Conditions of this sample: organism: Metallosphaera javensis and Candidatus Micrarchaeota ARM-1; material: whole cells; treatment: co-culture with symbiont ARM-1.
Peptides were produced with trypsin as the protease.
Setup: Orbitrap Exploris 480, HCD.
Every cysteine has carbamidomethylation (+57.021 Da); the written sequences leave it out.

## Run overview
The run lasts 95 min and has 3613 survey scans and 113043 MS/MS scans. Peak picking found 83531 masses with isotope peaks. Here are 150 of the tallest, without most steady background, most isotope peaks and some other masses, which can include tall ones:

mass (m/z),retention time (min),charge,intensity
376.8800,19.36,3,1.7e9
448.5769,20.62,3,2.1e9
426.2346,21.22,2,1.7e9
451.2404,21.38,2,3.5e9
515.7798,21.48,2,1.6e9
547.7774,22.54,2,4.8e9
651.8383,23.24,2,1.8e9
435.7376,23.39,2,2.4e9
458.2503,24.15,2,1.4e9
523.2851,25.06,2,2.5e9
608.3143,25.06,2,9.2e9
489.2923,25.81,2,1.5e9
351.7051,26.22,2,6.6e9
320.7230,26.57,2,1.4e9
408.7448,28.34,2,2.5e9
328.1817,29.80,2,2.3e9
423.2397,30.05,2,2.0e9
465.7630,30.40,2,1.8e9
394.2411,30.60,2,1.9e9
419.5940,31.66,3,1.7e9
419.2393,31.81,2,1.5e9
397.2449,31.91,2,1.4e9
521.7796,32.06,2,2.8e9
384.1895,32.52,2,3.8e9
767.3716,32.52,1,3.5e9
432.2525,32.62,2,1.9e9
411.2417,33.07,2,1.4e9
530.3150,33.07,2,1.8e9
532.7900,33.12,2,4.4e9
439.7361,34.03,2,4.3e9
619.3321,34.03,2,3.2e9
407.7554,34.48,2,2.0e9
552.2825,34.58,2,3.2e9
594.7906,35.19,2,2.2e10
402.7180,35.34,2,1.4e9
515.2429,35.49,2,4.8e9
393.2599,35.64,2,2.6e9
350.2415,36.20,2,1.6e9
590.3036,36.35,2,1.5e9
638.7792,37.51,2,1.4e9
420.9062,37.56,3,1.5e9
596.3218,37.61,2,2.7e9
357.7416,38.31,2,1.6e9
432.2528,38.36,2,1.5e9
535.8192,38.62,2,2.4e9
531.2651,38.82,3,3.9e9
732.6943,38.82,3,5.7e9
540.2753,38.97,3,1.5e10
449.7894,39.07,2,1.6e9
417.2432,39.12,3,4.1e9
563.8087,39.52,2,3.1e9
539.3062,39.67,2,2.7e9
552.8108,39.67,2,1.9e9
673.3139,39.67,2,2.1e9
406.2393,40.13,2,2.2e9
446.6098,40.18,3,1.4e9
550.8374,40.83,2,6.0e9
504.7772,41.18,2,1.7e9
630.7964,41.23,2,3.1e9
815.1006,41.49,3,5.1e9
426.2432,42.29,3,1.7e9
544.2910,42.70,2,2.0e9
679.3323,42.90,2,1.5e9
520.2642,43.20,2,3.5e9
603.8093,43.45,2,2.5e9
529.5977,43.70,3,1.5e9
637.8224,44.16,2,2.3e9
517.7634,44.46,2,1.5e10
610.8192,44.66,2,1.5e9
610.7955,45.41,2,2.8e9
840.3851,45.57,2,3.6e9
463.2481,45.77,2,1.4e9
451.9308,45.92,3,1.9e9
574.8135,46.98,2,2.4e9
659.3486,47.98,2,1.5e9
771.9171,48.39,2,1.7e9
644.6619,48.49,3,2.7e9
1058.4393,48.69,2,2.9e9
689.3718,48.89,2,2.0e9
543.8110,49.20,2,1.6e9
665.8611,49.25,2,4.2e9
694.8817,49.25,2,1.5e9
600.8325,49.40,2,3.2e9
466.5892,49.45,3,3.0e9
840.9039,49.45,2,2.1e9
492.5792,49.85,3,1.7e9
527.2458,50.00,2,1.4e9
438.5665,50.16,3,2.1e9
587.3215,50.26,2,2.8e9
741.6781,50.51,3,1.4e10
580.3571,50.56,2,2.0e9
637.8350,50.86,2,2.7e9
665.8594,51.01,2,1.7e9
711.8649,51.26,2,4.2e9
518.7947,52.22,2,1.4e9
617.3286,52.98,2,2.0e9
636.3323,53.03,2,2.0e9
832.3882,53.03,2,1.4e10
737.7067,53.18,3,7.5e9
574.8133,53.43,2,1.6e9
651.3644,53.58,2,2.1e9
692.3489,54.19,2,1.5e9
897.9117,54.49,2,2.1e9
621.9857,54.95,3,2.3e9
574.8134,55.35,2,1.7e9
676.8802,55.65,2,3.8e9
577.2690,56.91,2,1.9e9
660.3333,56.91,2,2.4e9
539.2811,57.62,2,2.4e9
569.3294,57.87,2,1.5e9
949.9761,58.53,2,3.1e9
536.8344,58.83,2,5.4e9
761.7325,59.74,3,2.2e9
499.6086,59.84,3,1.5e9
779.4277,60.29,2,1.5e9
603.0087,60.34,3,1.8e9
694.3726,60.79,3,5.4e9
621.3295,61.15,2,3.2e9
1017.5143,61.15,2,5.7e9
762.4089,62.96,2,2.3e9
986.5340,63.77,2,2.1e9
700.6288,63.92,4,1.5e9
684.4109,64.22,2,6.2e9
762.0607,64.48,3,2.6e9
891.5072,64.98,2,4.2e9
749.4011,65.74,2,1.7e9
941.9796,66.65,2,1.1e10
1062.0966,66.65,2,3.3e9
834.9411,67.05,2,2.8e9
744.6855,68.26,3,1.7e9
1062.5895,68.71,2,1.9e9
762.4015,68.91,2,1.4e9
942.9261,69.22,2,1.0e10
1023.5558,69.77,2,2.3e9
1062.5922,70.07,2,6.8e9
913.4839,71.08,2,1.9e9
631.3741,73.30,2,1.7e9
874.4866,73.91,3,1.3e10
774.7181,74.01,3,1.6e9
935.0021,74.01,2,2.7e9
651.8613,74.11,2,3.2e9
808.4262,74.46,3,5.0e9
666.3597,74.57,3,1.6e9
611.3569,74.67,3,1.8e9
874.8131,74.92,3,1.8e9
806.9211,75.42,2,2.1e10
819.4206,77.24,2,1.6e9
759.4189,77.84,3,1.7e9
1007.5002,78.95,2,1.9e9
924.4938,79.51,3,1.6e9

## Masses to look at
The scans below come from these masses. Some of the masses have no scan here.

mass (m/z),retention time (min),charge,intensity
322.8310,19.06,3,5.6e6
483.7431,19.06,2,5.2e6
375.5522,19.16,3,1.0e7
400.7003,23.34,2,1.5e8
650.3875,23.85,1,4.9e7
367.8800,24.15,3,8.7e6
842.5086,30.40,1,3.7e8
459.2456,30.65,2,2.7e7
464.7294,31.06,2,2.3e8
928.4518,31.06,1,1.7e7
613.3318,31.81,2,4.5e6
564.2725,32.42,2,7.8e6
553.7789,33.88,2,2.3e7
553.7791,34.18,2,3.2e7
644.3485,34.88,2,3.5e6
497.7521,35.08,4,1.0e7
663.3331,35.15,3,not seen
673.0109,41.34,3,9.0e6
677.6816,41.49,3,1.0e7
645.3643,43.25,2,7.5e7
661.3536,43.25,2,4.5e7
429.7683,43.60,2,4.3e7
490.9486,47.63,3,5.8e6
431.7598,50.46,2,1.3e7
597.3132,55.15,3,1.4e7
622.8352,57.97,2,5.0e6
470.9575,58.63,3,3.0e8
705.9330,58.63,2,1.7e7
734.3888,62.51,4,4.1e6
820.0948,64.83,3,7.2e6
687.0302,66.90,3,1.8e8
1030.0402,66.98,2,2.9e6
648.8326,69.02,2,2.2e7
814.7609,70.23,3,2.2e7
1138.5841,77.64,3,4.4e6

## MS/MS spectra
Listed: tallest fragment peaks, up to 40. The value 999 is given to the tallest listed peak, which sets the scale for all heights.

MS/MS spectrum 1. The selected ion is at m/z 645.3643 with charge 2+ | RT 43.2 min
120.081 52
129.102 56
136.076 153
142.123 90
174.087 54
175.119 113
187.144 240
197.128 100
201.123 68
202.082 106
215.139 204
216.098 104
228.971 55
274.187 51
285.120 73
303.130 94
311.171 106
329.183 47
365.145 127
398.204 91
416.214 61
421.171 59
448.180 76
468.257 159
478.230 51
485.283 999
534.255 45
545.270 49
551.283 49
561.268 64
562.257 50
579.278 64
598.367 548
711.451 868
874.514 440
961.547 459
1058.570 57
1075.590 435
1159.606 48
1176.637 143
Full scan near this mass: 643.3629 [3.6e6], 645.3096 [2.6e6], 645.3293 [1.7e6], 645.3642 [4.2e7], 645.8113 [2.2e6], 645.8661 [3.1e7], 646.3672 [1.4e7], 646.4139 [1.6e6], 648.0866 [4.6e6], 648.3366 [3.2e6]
Ion assignments: 136.076 imm Y, 174.087 int NS-CO, 175.119 y1, 187.144 a2, 197.128 b2-H2O, 202.082 int NS, 215.139 b2, 216.098 int TN, 274.187 y2, 285.120 int TNS-H2O, 303.130 int TNS, 311.171 b3-H2O, 329.183 b3, 365.145 int NSY, 398.204 b4-H2O, 416.214 b4, 468.257 y5-NH3, 478.230 int NSYI, 485.283 y5, 551.283 a5, 561.268 b5-H2O, 579.278 b5, 598.367 y6, 711.451 y7, 874.514 y8, 961.547 y9, 1058.570 y10-NH3, 1075.590 y10, 1159.606 y11-NH3, 1176.637 y11
Sequence: ITNSYILPGGVR
Estimated probability: 0.99
Close rivals: none close

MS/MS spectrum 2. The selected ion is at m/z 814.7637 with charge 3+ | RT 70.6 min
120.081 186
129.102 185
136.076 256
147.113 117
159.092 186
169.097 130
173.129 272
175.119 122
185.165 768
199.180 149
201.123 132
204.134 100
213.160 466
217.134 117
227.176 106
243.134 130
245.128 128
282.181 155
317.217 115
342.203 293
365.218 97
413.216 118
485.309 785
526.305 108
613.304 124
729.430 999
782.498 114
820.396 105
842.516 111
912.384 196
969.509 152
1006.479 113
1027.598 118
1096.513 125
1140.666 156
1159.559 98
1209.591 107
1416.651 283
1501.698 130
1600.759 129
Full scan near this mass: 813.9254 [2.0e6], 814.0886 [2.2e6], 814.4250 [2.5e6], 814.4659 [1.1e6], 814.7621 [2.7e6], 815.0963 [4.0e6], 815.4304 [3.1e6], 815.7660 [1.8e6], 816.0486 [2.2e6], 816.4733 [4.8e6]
Ion assignments: none
Sequence: no confident match

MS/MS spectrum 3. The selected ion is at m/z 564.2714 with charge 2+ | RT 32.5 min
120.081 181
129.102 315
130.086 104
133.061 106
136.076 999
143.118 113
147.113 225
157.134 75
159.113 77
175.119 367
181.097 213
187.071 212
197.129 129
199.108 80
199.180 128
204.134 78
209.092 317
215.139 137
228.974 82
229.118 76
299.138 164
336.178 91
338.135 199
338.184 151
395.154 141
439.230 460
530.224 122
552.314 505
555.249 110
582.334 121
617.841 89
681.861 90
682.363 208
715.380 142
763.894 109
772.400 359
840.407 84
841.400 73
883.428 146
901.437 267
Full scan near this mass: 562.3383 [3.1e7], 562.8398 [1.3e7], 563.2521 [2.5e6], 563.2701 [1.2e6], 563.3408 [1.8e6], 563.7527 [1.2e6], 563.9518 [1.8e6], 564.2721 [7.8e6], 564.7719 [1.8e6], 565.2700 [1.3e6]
Ion assignments: 136.076 imm Y, 175.119 y1, 187.071 int EG, 197.129 int IT-H2O, 199.108 a2, 209.092 b2-H2O, 215.139 int IT, 338.135 b3-H2O, 338.184 y2, 395.154 b4-H2O, 439.230 y3, 552.314 y4, 715.380 y5, 772.400 y6, 883.428 y7-H2O, 901.437 y7
Sequence: EPEGYITYR
Estimated probability: 0.99
Close rivals: none close

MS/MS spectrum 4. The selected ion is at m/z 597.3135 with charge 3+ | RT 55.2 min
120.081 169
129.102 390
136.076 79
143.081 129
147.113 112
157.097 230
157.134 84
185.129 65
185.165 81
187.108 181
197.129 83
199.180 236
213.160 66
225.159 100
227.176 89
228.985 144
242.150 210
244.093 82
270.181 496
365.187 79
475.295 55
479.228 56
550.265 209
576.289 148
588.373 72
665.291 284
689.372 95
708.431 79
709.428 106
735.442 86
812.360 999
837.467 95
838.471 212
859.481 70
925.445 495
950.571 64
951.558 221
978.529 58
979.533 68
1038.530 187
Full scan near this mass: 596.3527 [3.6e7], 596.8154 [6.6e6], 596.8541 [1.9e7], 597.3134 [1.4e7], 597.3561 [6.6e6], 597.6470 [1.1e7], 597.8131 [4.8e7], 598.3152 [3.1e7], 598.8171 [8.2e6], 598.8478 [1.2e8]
Ion assignments: 120.081 imm F, 136.076 imm Y, 157.134 a2, 185.129 b2, 576.289 y4, 689.372 y5, 859.481 y7
Sequence: IAQDLFENGLITYHR
Estimated probability: 0.90
Close rivals: none close

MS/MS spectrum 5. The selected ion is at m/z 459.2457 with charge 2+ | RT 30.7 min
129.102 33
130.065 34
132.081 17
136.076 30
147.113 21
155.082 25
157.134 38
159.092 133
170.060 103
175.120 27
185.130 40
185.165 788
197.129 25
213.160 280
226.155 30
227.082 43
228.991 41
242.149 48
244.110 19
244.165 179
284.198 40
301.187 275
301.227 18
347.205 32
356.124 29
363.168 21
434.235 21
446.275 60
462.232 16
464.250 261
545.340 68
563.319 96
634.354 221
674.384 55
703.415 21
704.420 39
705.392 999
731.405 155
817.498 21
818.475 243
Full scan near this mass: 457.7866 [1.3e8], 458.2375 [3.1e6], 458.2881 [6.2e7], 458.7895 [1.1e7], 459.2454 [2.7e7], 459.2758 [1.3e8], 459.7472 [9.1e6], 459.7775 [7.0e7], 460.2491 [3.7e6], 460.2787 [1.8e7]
Ion assignments: 159.092 imm W, 175.120 y1, 244.110 b2, 347.205 y3, 446.275 y4, 545.340 y5, 674.384 y6, 731.405 y7
Sequence: WGEVVTAR
Estimated probability: 0.90
Close rivals: none close

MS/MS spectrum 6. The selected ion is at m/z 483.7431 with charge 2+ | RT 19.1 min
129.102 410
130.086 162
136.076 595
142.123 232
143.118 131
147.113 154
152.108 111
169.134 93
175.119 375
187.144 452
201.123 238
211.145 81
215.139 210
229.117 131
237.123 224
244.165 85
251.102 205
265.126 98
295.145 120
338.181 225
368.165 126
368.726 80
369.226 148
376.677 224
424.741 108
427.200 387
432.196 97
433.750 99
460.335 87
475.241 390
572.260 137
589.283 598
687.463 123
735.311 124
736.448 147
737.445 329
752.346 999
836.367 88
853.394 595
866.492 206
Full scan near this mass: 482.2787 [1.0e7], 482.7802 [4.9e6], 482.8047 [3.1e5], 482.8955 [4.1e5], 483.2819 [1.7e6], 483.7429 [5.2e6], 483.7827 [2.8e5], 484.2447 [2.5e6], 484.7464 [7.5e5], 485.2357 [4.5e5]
Ion assignments: 136.076 imm Y, 175.119 y1, 187.144 a2, 215.139 b2, 295.145 y4++, 338.181 y2, 368.165 y5-NH3++, 376.677 y5++, 427.200 y6++, 475.241 y3, 572.260 y4-NH3, 589.283 y4, 752.346 y5, 836.367 y6-NH3, 853.394 y6
Sequence: LTYNHYR
Estimated probability: 0.99
Close rivals: none close

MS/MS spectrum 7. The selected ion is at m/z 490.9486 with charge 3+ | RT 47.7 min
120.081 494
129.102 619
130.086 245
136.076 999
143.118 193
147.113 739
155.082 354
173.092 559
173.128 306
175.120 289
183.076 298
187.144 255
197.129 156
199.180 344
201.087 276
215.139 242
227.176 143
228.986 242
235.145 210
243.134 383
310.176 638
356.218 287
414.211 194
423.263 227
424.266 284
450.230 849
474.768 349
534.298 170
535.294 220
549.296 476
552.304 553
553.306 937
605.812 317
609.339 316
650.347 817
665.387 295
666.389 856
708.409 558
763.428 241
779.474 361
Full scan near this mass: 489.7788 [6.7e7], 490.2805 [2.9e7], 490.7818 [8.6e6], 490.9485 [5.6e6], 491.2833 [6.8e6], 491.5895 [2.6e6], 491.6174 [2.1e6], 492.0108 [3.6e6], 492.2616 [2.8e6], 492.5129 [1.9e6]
Ion assignments: 120.081 imm F, 136.076 imm Y, 175.120 y1, 450.230 y4, 549.296 y5, 609.339 b5, 650.347 y6, 708.409 b6, 763.428 y7
Sequence: KLGFYVITVSTSR
Estimated probability: 0.99
Close rivals: none close

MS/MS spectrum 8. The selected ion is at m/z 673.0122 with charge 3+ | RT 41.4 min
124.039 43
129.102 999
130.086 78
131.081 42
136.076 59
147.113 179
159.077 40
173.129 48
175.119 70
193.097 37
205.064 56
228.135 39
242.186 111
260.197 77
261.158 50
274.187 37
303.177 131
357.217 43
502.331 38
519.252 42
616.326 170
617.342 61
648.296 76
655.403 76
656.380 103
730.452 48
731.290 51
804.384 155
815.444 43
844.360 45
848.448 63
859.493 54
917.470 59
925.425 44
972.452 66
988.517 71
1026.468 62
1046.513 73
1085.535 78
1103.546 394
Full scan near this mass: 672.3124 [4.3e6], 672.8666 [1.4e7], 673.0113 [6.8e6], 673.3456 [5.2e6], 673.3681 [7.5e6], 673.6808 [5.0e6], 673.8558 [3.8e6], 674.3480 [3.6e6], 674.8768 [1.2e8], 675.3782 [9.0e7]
Ion assignments: 131.081 a2, 159.077 b2, 175.119 y1, 303.177 y2, 519.252 y4, 648.296 y5, 804.384 y7, 917.470 y8, 1046.513 y9
Sequence: ASTENLNLKEIGVETDQR
Estimated probability: 0.90
Close rivals: none close

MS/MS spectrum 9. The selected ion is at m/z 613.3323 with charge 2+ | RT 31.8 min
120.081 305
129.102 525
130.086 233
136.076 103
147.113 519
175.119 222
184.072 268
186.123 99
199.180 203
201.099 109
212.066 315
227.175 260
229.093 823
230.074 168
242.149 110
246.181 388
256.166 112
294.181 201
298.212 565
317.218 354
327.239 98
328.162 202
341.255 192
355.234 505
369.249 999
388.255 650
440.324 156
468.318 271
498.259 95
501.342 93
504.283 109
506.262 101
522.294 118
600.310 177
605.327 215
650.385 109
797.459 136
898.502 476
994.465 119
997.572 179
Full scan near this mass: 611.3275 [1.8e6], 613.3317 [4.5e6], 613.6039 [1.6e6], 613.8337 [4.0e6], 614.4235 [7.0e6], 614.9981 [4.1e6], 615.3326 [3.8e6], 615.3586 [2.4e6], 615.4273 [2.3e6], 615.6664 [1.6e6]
Ion assignments: 120.081 imm F, 129.102 y1-H2O, 130.086 y1-NH3, 147.113 y1, 294.181 y2, 650.385 y5, 797.459 y6
Sequence: IWEFEKVFK
Estimated probability: 0.65
Close rivals: none close

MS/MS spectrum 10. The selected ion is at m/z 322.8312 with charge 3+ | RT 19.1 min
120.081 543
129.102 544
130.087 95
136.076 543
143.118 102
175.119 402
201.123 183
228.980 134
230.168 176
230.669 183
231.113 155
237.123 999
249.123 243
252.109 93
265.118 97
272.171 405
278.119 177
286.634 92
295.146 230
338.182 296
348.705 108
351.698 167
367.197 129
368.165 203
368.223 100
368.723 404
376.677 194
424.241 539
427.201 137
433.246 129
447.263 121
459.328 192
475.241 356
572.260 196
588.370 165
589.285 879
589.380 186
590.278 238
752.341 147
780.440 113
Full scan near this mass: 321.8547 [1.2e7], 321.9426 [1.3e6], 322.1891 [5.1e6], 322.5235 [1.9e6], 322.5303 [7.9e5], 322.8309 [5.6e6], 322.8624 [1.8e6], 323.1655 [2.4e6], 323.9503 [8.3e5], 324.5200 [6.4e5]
Same neutral mass as scan 6, in a different charge state and at about the same time. The peaks in common include scan 6's y1, y2, y3, y4, y4++, y5, y5++ and y6++.
Ion assignments: 136.076 imm Y, 175.119 y1, 286.634 y4-NH3++, 295.146 y4++, 338.182 y2, 368.165 y5-NH3++, 376.677 y5++, 427.201 y6++, 475.241 y3, 572.260 y4-NH3, 589.285 y4, 752.341 y5
Sequence: LTYNHYR
Estimated probability: 0.99
Close rivals: none close

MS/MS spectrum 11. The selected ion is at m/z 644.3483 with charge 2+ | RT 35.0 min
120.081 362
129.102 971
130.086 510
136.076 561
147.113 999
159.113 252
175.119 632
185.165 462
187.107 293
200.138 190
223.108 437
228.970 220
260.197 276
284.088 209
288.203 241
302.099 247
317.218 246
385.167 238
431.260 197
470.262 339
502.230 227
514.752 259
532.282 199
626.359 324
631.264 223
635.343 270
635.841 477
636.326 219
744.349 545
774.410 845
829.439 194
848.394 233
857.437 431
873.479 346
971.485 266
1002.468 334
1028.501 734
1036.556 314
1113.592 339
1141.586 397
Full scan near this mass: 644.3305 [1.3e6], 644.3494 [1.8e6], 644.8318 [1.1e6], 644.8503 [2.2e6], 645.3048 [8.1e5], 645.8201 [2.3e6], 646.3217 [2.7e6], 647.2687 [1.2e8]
Ion assignments: 129.102 y1-H2O, 130.086 y1-NH3, 147.113 y1, 260.197 y2, 317.218 y3, 431.260 y4, 470.262 int ELLN, 502.230 b4, 514.752 b9++, 631.264 b5, 635.343 prec-H2O++, 635.841 prec-NH3++, 744.349 b6, 829.439 a7, 857.437 b7, 971.485 b8, 1028.501 b9, 1113.592 y10-H2O, 1141.586 b10
Sequence: RTEDELLNGLK
Estimated probability: 0.99
Close rivals: none close

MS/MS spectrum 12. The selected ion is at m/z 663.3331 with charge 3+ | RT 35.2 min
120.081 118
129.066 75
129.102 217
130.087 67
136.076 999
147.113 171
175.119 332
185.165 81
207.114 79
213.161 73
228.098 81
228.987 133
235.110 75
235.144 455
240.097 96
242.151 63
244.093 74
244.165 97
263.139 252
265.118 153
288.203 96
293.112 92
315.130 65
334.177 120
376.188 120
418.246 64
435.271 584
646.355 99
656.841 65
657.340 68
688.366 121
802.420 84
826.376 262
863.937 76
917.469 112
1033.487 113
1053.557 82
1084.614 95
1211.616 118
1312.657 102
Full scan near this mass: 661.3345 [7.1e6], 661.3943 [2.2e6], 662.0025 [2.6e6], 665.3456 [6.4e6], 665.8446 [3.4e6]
Ion assignments: 120.081 imm F, 129.066 int AG, 129.102 y1-H2O, 130.087 y1-NH3, 136.076 imm Y, 147.113 y1, 207.114 int YA-CO, 235.110 int YA, 235.144 a2, 244.093 int AGD, 263.139 b2, 315.130 int AAGD, 334.177 b3, 656.841 y12++, 657.340 prec-H2O+++, 1053.557 y9, 1211.616 y11, 1312.657 y12
Sequence: VYAAGDVTGTFTAHEAIHK
Estimated probability: 0.90
Close rivals: none close

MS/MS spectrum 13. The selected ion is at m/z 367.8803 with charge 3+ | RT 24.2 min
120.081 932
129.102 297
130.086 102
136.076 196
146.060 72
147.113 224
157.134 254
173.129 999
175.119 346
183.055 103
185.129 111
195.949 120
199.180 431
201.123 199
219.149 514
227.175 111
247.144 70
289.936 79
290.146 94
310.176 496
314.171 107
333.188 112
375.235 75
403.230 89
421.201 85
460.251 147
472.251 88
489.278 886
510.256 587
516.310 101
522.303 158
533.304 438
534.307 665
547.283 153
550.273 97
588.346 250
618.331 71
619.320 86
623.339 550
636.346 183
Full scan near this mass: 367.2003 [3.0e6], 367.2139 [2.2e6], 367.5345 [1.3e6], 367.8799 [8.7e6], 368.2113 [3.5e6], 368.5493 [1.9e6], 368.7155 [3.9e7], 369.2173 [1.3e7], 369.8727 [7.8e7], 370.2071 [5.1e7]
Ion assignments: 175.119 y1, 290.146 y2, 403.230 y3, 460.251 y4, 547.283 y5
Sequence: VK(+14.02)EIASGLDR
Estimated probability: 0.30
Close rivals: VKE(+14.02)IASGLDR - 0.10
The site of the modification is ambiguous.

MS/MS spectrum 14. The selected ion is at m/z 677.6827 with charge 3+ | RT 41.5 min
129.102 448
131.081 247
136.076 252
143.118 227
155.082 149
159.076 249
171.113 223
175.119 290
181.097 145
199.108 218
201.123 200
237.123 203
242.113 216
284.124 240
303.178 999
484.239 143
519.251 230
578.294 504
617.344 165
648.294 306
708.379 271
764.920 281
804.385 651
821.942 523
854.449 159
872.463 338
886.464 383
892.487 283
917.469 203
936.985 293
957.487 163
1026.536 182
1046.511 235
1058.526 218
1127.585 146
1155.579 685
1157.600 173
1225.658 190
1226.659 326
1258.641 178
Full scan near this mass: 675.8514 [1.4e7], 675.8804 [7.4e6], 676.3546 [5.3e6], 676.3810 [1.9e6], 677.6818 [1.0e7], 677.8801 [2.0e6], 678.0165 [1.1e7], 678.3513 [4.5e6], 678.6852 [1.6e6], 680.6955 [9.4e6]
Relative to scan 8, this peptide measures about 14.01 Da heavier. Shared peaks include scan 8's b2, y1, y2, y4, y5, y7, y8 and y9.
Ion assignments: 131.081 a2, 143.118 int IG-CO, 159.076 b2, 171.113 int IG, 175.119 y1, 242.113 b3-H2O, 303.178 y2, 519.251 y4, 648.294 y5, 708.379 y12++, 764.920 y13++, 804.385 y7, 821.942 y14++, 886.464 y15++, 917.469 y8, 936.985 y16++, 1046.511 y9
Sequence: ASTENLNLK(+14.02)EIGVETDQR
Estimated probability: 0.85
Close rivals: none close

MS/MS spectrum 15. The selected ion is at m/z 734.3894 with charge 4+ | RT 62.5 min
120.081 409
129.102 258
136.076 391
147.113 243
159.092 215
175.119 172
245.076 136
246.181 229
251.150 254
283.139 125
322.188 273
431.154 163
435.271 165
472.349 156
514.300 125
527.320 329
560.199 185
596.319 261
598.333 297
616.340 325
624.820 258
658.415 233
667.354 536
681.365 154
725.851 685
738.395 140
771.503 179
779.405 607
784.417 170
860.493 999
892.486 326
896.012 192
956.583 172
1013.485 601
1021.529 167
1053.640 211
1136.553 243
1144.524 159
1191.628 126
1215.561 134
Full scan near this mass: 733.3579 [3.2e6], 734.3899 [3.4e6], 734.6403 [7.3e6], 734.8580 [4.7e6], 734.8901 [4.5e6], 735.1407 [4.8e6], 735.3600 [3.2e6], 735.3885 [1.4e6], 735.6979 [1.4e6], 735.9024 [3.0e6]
Ion assignments: 129.102 y1-H2O, 136.076 imm Y, 147.113 y1, 159.092 imm W, 246.181 y2, 251.150 b2, 283.139 int GQP, 322.188 b3, 435.271 b4, 472.349 y4, 527.320 y11++, 598.333 b5, 658.415 y6, 771.503 y7, 784.417 b6, 860.493 y19++, 896.012 y20++, 956.583 y10, 1013.485 b8, 1053.640 y11, 1144.524 b9, 1215.561 b10
Sequence: LHALYWDNMAPAGK(+14.02)GGGQPGGALADLIVK
Estimated probability: 0.80
Close rivals: none close

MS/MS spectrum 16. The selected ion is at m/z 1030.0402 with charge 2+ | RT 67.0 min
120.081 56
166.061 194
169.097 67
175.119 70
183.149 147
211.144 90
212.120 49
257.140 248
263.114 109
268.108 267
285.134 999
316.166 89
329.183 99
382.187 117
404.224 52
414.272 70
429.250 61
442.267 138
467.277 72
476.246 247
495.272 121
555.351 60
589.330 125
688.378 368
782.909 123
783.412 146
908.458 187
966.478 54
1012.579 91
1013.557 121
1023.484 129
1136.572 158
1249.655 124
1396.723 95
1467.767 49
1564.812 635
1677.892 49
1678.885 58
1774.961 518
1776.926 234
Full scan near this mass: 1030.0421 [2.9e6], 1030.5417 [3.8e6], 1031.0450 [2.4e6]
Ion assignments: 120.081 imm F, 169.097 int PA, 175.119 y1, 183.149 int PL-CO, 211.144 int PL, 257.140 a2, 285.134 b2, 316.166 int PAF, 382.187 b3, 404.224 y3, 429.250 int LPAF, 467.277 a4, 495.272 b4, 782.909 y13++, 783.412 y13++ 13C, 908.458 y7, 1023.484 y8, 1136.572 y9, 1249.655 y10, 1396.723 y11, 1467.767 y12, 1564.812 y13, 1677.892 y14, 1678.885 y14 13C, 1774.961 y15
Sequence: FHPLPAFLLDNNYLTQR
Estimated probability: 0.99
Close rivals: none close

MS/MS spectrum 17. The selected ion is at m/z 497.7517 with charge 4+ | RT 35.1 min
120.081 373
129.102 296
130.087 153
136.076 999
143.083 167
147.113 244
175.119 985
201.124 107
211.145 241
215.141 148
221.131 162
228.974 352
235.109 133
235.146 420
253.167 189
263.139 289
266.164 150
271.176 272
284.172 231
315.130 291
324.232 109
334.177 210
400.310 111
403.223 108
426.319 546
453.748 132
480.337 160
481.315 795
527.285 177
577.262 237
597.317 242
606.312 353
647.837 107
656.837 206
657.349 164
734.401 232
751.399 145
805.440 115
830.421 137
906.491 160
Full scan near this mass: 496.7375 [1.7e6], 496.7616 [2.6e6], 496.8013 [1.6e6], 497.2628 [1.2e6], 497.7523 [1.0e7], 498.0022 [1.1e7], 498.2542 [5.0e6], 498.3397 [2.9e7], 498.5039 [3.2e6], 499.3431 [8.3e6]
Same neutral mass as scan 12, in a different charge state and at about the same time. Shared peaks include scan 12's b2, b3, y1 and y12++.
Ion assignments: 120.081 imm F, 129.102 y1-H2O, 130.087 y1-NH3, 136.076 imm Y, 143.083 int AA, 147.113 y1, 201.124 int VT, 235.109 int YA, 235.146 a2, 263.139 b2, 266.164 y2-H2O, 284.172 y2, 315.130 int AAGD, 334.177 b3, 403.223 y7++, 453.748 y8++, 527.285 y9++, 577.262 b6, 597.317 y11-H2O++, 606.312 y11++, 647.837 y12-H2O++, 656.837 y12++, 734.401 y6, 805.440 y7, 906.491 y8
Sequence: VYAAGDVTGTFTAHEAIHK
Estimated probability: 0.99
Close rivals: none close

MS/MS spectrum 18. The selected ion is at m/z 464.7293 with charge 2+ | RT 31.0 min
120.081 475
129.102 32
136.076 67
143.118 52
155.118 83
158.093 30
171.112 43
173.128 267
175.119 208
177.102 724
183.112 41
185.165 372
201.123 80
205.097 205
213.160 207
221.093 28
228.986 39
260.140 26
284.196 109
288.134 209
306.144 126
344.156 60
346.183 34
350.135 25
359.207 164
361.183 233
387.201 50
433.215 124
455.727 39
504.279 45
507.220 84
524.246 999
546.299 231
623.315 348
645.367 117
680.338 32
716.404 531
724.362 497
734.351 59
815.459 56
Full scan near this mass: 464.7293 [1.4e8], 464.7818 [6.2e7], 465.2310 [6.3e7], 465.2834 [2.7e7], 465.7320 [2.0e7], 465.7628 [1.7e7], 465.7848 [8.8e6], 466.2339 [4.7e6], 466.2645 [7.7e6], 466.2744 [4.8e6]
Ion assignments: 120.081 imm F, 136.076 imm Y, 158.093 y1-NH3, 173.128 int TV-CO, 175.119 y1, 177.102 a2, 183.112 int TV-H2O, 201.123 int TV, 205.097 b2, 221.093 int YG, 288.134 b3-H2O, 306.144 b3, 344.156 y3-NH3, 350.135 int YGE, 361.183 y3, 387.201 b4-H2O, 455.727 prec-H2O++, 507.220 y4-NH3, 524.246 y4, 623.315 y5, 724.362 y6
Sequence: GFTVYGER
Estimated probability: 0.99
Close rivals: none close

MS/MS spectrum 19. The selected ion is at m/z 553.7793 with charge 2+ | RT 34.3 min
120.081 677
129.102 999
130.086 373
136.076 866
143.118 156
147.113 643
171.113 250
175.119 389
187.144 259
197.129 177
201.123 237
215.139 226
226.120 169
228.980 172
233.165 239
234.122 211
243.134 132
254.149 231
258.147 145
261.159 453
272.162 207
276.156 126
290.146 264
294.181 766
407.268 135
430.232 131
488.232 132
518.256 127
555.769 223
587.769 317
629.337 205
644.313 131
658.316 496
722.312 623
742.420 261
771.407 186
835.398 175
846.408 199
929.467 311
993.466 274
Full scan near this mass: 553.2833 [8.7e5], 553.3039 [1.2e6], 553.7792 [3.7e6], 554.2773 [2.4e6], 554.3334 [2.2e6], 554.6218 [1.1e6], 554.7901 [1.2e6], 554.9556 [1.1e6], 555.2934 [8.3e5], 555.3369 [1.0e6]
Ion assignments: 143.118 a2, 171.113 b2, 175.119 y1, 254.149 b3-H2O, 272.162 b3, 290.146 y2, 488.232 y9-H2O++, 518.256 y4, 658.316 y6-CH4SO, 722.312 y6, 835.398 y7, 929.467 y9-CH4SO, 993.466 y9
Sequence: IGTLGM(+15.99)IDDR
Estimated probability: 0.99
Close rivals: none close

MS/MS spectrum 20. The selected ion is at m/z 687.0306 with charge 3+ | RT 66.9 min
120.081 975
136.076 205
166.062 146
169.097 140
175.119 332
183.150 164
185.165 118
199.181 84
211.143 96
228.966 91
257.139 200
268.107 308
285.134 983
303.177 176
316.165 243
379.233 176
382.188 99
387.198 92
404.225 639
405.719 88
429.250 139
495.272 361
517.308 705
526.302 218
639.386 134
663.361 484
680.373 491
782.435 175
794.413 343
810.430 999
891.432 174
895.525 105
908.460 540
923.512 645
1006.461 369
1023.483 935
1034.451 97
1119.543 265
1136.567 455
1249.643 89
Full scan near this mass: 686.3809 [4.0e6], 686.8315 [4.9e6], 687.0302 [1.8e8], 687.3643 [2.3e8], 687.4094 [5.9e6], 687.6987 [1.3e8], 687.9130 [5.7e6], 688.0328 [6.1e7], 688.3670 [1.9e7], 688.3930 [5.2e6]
The same neutral mass as scan 16, at another charge and at about the same time. The peaks in common include scan 16's b3, b4, y1, y3, y7, y8, y9 and y10.
Ion assignments: 120.081 imm F, 136.076 imm Y, 169.097 int PA, 175.119 y1, 183.150 int PL-CO, 211.143 int PL, 257.139 a2, 285.134 b2, 303.177 y2, 316.165 int PAF, 379.233 int PLPA, 382.188 b3, 387.198 y3-NH3, 404.225 y3, 405.719 b7++, 429.250 int LPAF, 495.272 b4, 517.308 y4, 526.302 int PLPAF, 639.386 int PLPAFL, 663.361 b6, 680.373 y5, 782.435 a7, 794.413 y6, 810.430 b7, 891.432 y7-NH3, 908.460 y7, 923.512 b8, 1006.461 y8-NH3, 1023.483 y8, 1119.543 y9-NH3, 1136.567 y9, 1249.643 y10
Sequence: FHPLPAFLLDNNYLTQR
Estimated probability: 0.99
Close rivals: none close

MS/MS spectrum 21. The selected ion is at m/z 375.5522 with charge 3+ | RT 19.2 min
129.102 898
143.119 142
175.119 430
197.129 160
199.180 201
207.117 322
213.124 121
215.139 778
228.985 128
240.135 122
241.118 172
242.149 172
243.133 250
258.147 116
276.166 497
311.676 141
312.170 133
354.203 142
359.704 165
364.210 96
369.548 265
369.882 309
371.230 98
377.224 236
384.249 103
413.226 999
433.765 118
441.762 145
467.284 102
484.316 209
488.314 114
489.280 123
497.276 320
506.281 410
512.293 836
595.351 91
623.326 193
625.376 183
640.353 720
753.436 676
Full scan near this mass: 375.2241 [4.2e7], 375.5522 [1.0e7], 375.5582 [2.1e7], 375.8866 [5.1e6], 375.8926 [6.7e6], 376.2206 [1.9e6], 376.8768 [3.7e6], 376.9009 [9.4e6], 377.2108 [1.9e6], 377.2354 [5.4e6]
Ion assignments: 175.119 y1, 215.139 a2, 243.133 b2, 369.548 prec-H2O+++, 369.882 prec-H2O+++ 13C, 384.249 y6++, 441.762 y7++, 488.314 y4, 497.276 y8-H2O++, 506.281 y8++, 625.376 y5
Sequence: IEDK(+14.02)HSILR
Estimated probability: 0.85
Close rivals: IED(+14.02)KHSILR - 0.05
The site of the modification is ambiguous.

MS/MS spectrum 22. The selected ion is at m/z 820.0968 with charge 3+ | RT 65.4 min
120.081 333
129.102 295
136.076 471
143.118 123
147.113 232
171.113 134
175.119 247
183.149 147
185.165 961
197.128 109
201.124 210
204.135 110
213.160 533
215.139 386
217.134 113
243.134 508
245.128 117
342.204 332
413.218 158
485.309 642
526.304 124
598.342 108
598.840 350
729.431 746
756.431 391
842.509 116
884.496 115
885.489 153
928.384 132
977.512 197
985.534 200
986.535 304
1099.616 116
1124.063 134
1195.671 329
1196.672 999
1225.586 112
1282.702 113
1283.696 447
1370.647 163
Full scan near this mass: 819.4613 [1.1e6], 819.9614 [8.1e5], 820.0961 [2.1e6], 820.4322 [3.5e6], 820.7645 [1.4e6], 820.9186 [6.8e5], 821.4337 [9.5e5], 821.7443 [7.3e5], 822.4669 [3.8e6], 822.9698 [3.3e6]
Ion assignments: none
Sequence: not identified

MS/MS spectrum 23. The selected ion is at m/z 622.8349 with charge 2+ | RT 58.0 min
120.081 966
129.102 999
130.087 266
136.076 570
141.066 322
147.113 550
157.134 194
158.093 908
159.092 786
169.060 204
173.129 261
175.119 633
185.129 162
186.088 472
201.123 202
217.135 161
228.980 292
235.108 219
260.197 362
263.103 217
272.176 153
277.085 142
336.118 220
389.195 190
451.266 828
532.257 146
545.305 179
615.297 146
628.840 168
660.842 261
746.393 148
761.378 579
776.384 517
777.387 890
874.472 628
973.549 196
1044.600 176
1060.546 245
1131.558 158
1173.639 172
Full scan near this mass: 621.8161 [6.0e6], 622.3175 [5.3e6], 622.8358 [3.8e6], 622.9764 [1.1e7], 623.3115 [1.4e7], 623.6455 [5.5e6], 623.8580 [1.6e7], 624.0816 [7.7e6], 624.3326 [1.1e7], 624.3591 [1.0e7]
Ion assignments: 157.134 a2, 158.093 y1-NH3, 159.092 imm W, 175.119 y1, 185.129 b2, 545.305 y4, 761.378 y6, 874.472 y7, 1060.546 y8
Sequence: IAWLTDIEQR
Estimated probability: 0.99
Close rivals: none close

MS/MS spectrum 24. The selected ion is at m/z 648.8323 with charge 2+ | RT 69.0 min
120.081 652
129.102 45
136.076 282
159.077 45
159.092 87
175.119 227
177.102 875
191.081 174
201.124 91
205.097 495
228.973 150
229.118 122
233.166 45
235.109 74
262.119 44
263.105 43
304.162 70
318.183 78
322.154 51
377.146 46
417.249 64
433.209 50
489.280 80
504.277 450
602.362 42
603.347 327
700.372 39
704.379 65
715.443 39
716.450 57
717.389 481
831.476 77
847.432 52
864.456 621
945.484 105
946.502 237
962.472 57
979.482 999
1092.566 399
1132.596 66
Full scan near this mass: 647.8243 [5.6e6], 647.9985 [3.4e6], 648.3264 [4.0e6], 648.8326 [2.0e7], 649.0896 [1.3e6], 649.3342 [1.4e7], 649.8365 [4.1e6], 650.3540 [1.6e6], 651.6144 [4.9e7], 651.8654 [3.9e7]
Ion assignments: 120.081 imm F, 175.119 y1, 177.102 a2, 201.124 int SL, 205.097 b2, 229.118 int LD, 235.109 int DF-CO, 262.119 int FN, 263.105 int DF, 304.162 y2, 318.183 b3, 377.146 int DFN, 417.249 y3, 433.209 b4, 504.277 y4, 603.347 y5, 700.372 y6-NH3, 717.389 y6, 847.432 y7-NH3, 864.456 y7, 962.472 y8-NH3, 979.482 y8, 1092.566 y9
Sequence: GFLDFNVSLER
Estimated probability: 0.99
Close rivals: none close

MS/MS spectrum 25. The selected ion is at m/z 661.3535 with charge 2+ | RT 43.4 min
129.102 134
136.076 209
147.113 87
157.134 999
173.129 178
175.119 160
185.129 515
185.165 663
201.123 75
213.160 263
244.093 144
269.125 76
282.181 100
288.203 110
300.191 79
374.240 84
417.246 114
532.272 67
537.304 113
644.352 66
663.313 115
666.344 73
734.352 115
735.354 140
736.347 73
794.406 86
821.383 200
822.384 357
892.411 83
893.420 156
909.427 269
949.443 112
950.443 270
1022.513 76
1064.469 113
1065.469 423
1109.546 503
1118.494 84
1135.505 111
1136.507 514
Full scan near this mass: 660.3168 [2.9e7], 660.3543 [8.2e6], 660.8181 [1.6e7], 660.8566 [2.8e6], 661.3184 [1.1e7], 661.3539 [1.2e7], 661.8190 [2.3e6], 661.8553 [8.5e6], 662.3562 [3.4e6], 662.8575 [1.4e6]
Ion assignments: 129.102 y1-H2O, 136.076 imm Y, 147.113 y1, 185.165 a2, 213.160 b2, 282.181 b3-H2O, 300.191 b3, 374.240 y3, 537.304 y4, 666.344 y5, 794.406 y6, 892.411 y7-NH3, 909.427 y7, 1022.513 y8, 1109.546 y9
Sequence: IVSIDQEYNLK
Estimated probability: 0.99
Close rivals: none close

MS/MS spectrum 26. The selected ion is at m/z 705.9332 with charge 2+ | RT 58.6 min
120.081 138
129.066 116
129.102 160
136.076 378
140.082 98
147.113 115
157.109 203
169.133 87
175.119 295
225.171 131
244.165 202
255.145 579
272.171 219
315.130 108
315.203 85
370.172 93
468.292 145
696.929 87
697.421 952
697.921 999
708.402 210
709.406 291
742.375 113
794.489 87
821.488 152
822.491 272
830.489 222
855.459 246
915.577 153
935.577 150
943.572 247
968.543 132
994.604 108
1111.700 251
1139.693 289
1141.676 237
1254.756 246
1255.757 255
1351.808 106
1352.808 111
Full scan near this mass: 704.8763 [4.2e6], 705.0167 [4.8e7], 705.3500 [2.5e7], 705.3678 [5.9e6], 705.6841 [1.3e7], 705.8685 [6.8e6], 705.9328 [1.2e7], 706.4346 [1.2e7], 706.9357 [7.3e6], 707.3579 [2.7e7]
Ion assignments: 120.081 imm F, 157.109 y1-H2O, 175.119 y1, 255.145 y2-NH3, 272.171 y2, 468.292 y4, 696.929 prec-H2O++, 697.421 prec-NH3++, 697.921 prec-NH3++ 13C, 794.489 y7, 830.489 b7, 915.577 a8, 943.572 b8, 994.604 y9, 1111.700 a10, 1139.693 b10, 1141.676 y10, 1254.756 y11, 1255.757 y11 13C
Sequence: RLFSLVNIPVPR
Estimated probability: 0.99
Close rivals: none close

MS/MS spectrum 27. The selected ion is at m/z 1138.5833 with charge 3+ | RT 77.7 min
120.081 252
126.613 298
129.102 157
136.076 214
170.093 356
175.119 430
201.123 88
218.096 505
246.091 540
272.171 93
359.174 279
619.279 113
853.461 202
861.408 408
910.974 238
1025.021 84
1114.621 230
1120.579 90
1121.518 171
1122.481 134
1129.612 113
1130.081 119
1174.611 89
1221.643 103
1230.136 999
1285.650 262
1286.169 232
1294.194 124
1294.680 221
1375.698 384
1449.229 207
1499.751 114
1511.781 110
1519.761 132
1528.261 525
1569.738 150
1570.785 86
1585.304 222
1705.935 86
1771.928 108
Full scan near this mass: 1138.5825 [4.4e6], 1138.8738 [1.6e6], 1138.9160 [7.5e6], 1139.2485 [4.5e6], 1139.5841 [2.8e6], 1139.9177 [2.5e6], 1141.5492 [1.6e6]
Ion assignments: none
Sequence: no peptide assigned

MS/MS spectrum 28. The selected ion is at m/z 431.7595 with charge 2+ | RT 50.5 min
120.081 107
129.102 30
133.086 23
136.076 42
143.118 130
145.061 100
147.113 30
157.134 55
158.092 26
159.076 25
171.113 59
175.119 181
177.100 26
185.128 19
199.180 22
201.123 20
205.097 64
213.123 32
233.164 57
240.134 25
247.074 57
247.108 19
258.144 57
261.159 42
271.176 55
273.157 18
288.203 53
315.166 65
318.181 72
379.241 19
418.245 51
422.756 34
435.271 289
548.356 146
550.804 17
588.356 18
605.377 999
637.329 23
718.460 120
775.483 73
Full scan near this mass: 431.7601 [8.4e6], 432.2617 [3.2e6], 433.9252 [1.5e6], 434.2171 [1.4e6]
Ion assignments: 120.081 imm F, 143.118 int GL-CO, 145.061 b2, 158.092 y1-NH3, 171.113 int GL, 175.119 y1, 233.164 int IF-CO, 240.134 b3-H2O, 258.144 b3, 261.159 int IF, 271.176 y2-NH3, 288.203 y2, 315.166 b4, 318.181 int GIF, 418.245 y3-NH3, 422.756 prec-H2O++, 435.271 y3, 548.356 y4, 588.356 y5-NH3, 605.377 y5, 718.460 y6, 775.483 y7
Sequence: SGLGIFIR
Estimated probability: 0.99
Close rivals: none close

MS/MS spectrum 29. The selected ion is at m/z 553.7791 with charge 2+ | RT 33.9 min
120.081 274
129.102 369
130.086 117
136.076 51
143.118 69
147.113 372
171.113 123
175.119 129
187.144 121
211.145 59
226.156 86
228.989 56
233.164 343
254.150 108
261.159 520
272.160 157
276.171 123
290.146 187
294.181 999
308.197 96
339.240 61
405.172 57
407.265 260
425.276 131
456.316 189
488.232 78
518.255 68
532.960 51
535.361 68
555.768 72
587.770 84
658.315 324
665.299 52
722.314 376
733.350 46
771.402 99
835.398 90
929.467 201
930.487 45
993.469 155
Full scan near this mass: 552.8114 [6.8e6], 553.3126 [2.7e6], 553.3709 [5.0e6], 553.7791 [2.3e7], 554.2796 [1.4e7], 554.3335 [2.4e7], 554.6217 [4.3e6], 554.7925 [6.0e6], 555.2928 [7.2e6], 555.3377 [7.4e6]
Same precursor as scan 19 and at about the same time. Recurring here: scan 19's b2, b3, y1, y2, y4, y6, y7 and y9.
Ion assignments: 143.118 a2, 171.113 b2, 175.119 y1, 254.150 b3-H2O, 272.160 b3, 290.146 y2, 405.172 y3, 488.232 y9-H2O++, 518.255 y4, 658.315 y6-CH4SO, 665.299 y5, 722.314 y6, 771.402 y7-CH4SO, 835.398 y7, 929.467 y9-CH4SO, 993.469 y9
Sequence: IGTLGM(+15.99)IDDR
Estimated probability: 0.99
Close rivals: none close

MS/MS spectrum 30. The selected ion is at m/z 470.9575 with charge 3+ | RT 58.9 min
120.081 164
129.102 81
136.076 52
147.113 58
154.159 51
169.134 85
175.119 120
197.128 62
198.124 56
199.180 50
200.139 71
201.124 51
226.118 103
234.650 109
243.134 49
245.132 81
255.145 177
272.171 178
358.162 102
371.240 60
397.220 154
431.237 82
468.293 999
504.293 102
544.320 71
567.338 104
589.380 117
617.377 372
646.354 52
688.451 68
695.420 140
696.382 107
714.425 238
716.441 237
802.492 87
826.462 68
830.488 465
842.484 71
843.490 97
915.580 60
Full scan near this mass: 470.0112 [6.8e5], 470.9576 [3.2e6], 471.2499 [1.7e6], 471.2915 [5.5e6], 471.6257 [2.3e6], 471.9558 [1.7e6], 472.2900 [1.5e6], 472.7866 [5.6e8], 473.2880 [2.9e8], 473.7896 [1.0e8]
The same neutral mass as scan 26, at another charge and at about the same time. The peaks in common include scan 26's b7, y1, y2 and y4.
Ion assignments: 120.081 imm F, 169.134 int PV-CO, 175.119 y1, 197.128 int PV, 201.124 int SL, 234.650 y4++, 255.145 y2-NH3, 272.171 y2, 371.240 y3, 468.293 y4, 504.293 b4, 589.380 a5, 617.377 b5, 688.451 a6, 695.420 y6, 716.441 b6, 802.492 a7, 830.488 b7
Sequence: RLFSLVNIPVPR
Estimated probability: 0.99
Close rivals: none close

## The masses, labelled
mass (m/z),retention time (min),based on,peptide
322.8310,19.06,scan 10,LTYNHYR
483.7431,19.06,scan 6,LTYNHYR
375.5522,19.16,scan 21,IEDK(+14.02)HSILR (site uncertain)
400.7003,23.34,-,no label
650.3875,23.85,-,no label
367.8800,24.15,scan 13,VK(+14.02)EIASGLDR (only a guess)
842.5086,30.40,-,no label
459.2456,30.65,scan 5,WGEVVTAR
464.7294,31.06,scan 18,GFTVYGER
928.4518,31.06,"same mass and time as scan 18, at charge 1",GFTVYGER
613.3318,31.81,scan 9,IWEFEKVFK (uncertain)
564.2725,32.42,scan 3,EPEGYITYR
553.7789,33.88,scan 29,IGTLGM(+15.99)IDDR
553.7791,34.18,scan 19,IGTLGM(+15.99)IDDR
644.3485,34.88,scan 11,RTEDELLNGLK
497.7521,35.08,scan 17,VYAAGDVTGTFTAHEAIHK
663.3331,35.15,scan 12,VYAAGDVTGTFTAHEAIHK
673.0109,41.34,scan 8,ASTENLNLKEIGVETDQR
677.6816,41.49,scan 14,ASTENLNLK(+14.02)EIGVETDQR
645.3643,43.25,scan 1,ITNSYILPGGVR
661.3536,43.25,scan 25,IVSIDQEYNLK
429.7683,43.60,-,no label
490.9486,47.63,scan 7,KLGFYVITVSTSR
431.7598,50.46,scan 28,SGLGIFIR
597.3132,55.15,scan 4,IAQDLFENGLITYHR
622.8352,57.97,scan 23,IAWLTDIEQR
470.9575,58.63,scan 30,RLFSLVNIPVPR
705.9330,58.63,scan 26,RLFSLVNIPVPR
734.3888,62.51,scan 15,LHALYWDNMAPAGK(+14.02)GGGQPGGALADLIVK (uncertain)
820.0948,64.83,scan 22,no label
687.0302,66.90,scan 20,FHPLPAFLLDNNYLTQR
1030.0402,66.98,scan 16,FHPLPAFLLDNNYLTQR
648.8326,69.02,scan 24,GFLDFNVSLER
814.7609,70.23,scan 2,no label
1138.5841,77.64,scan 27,no label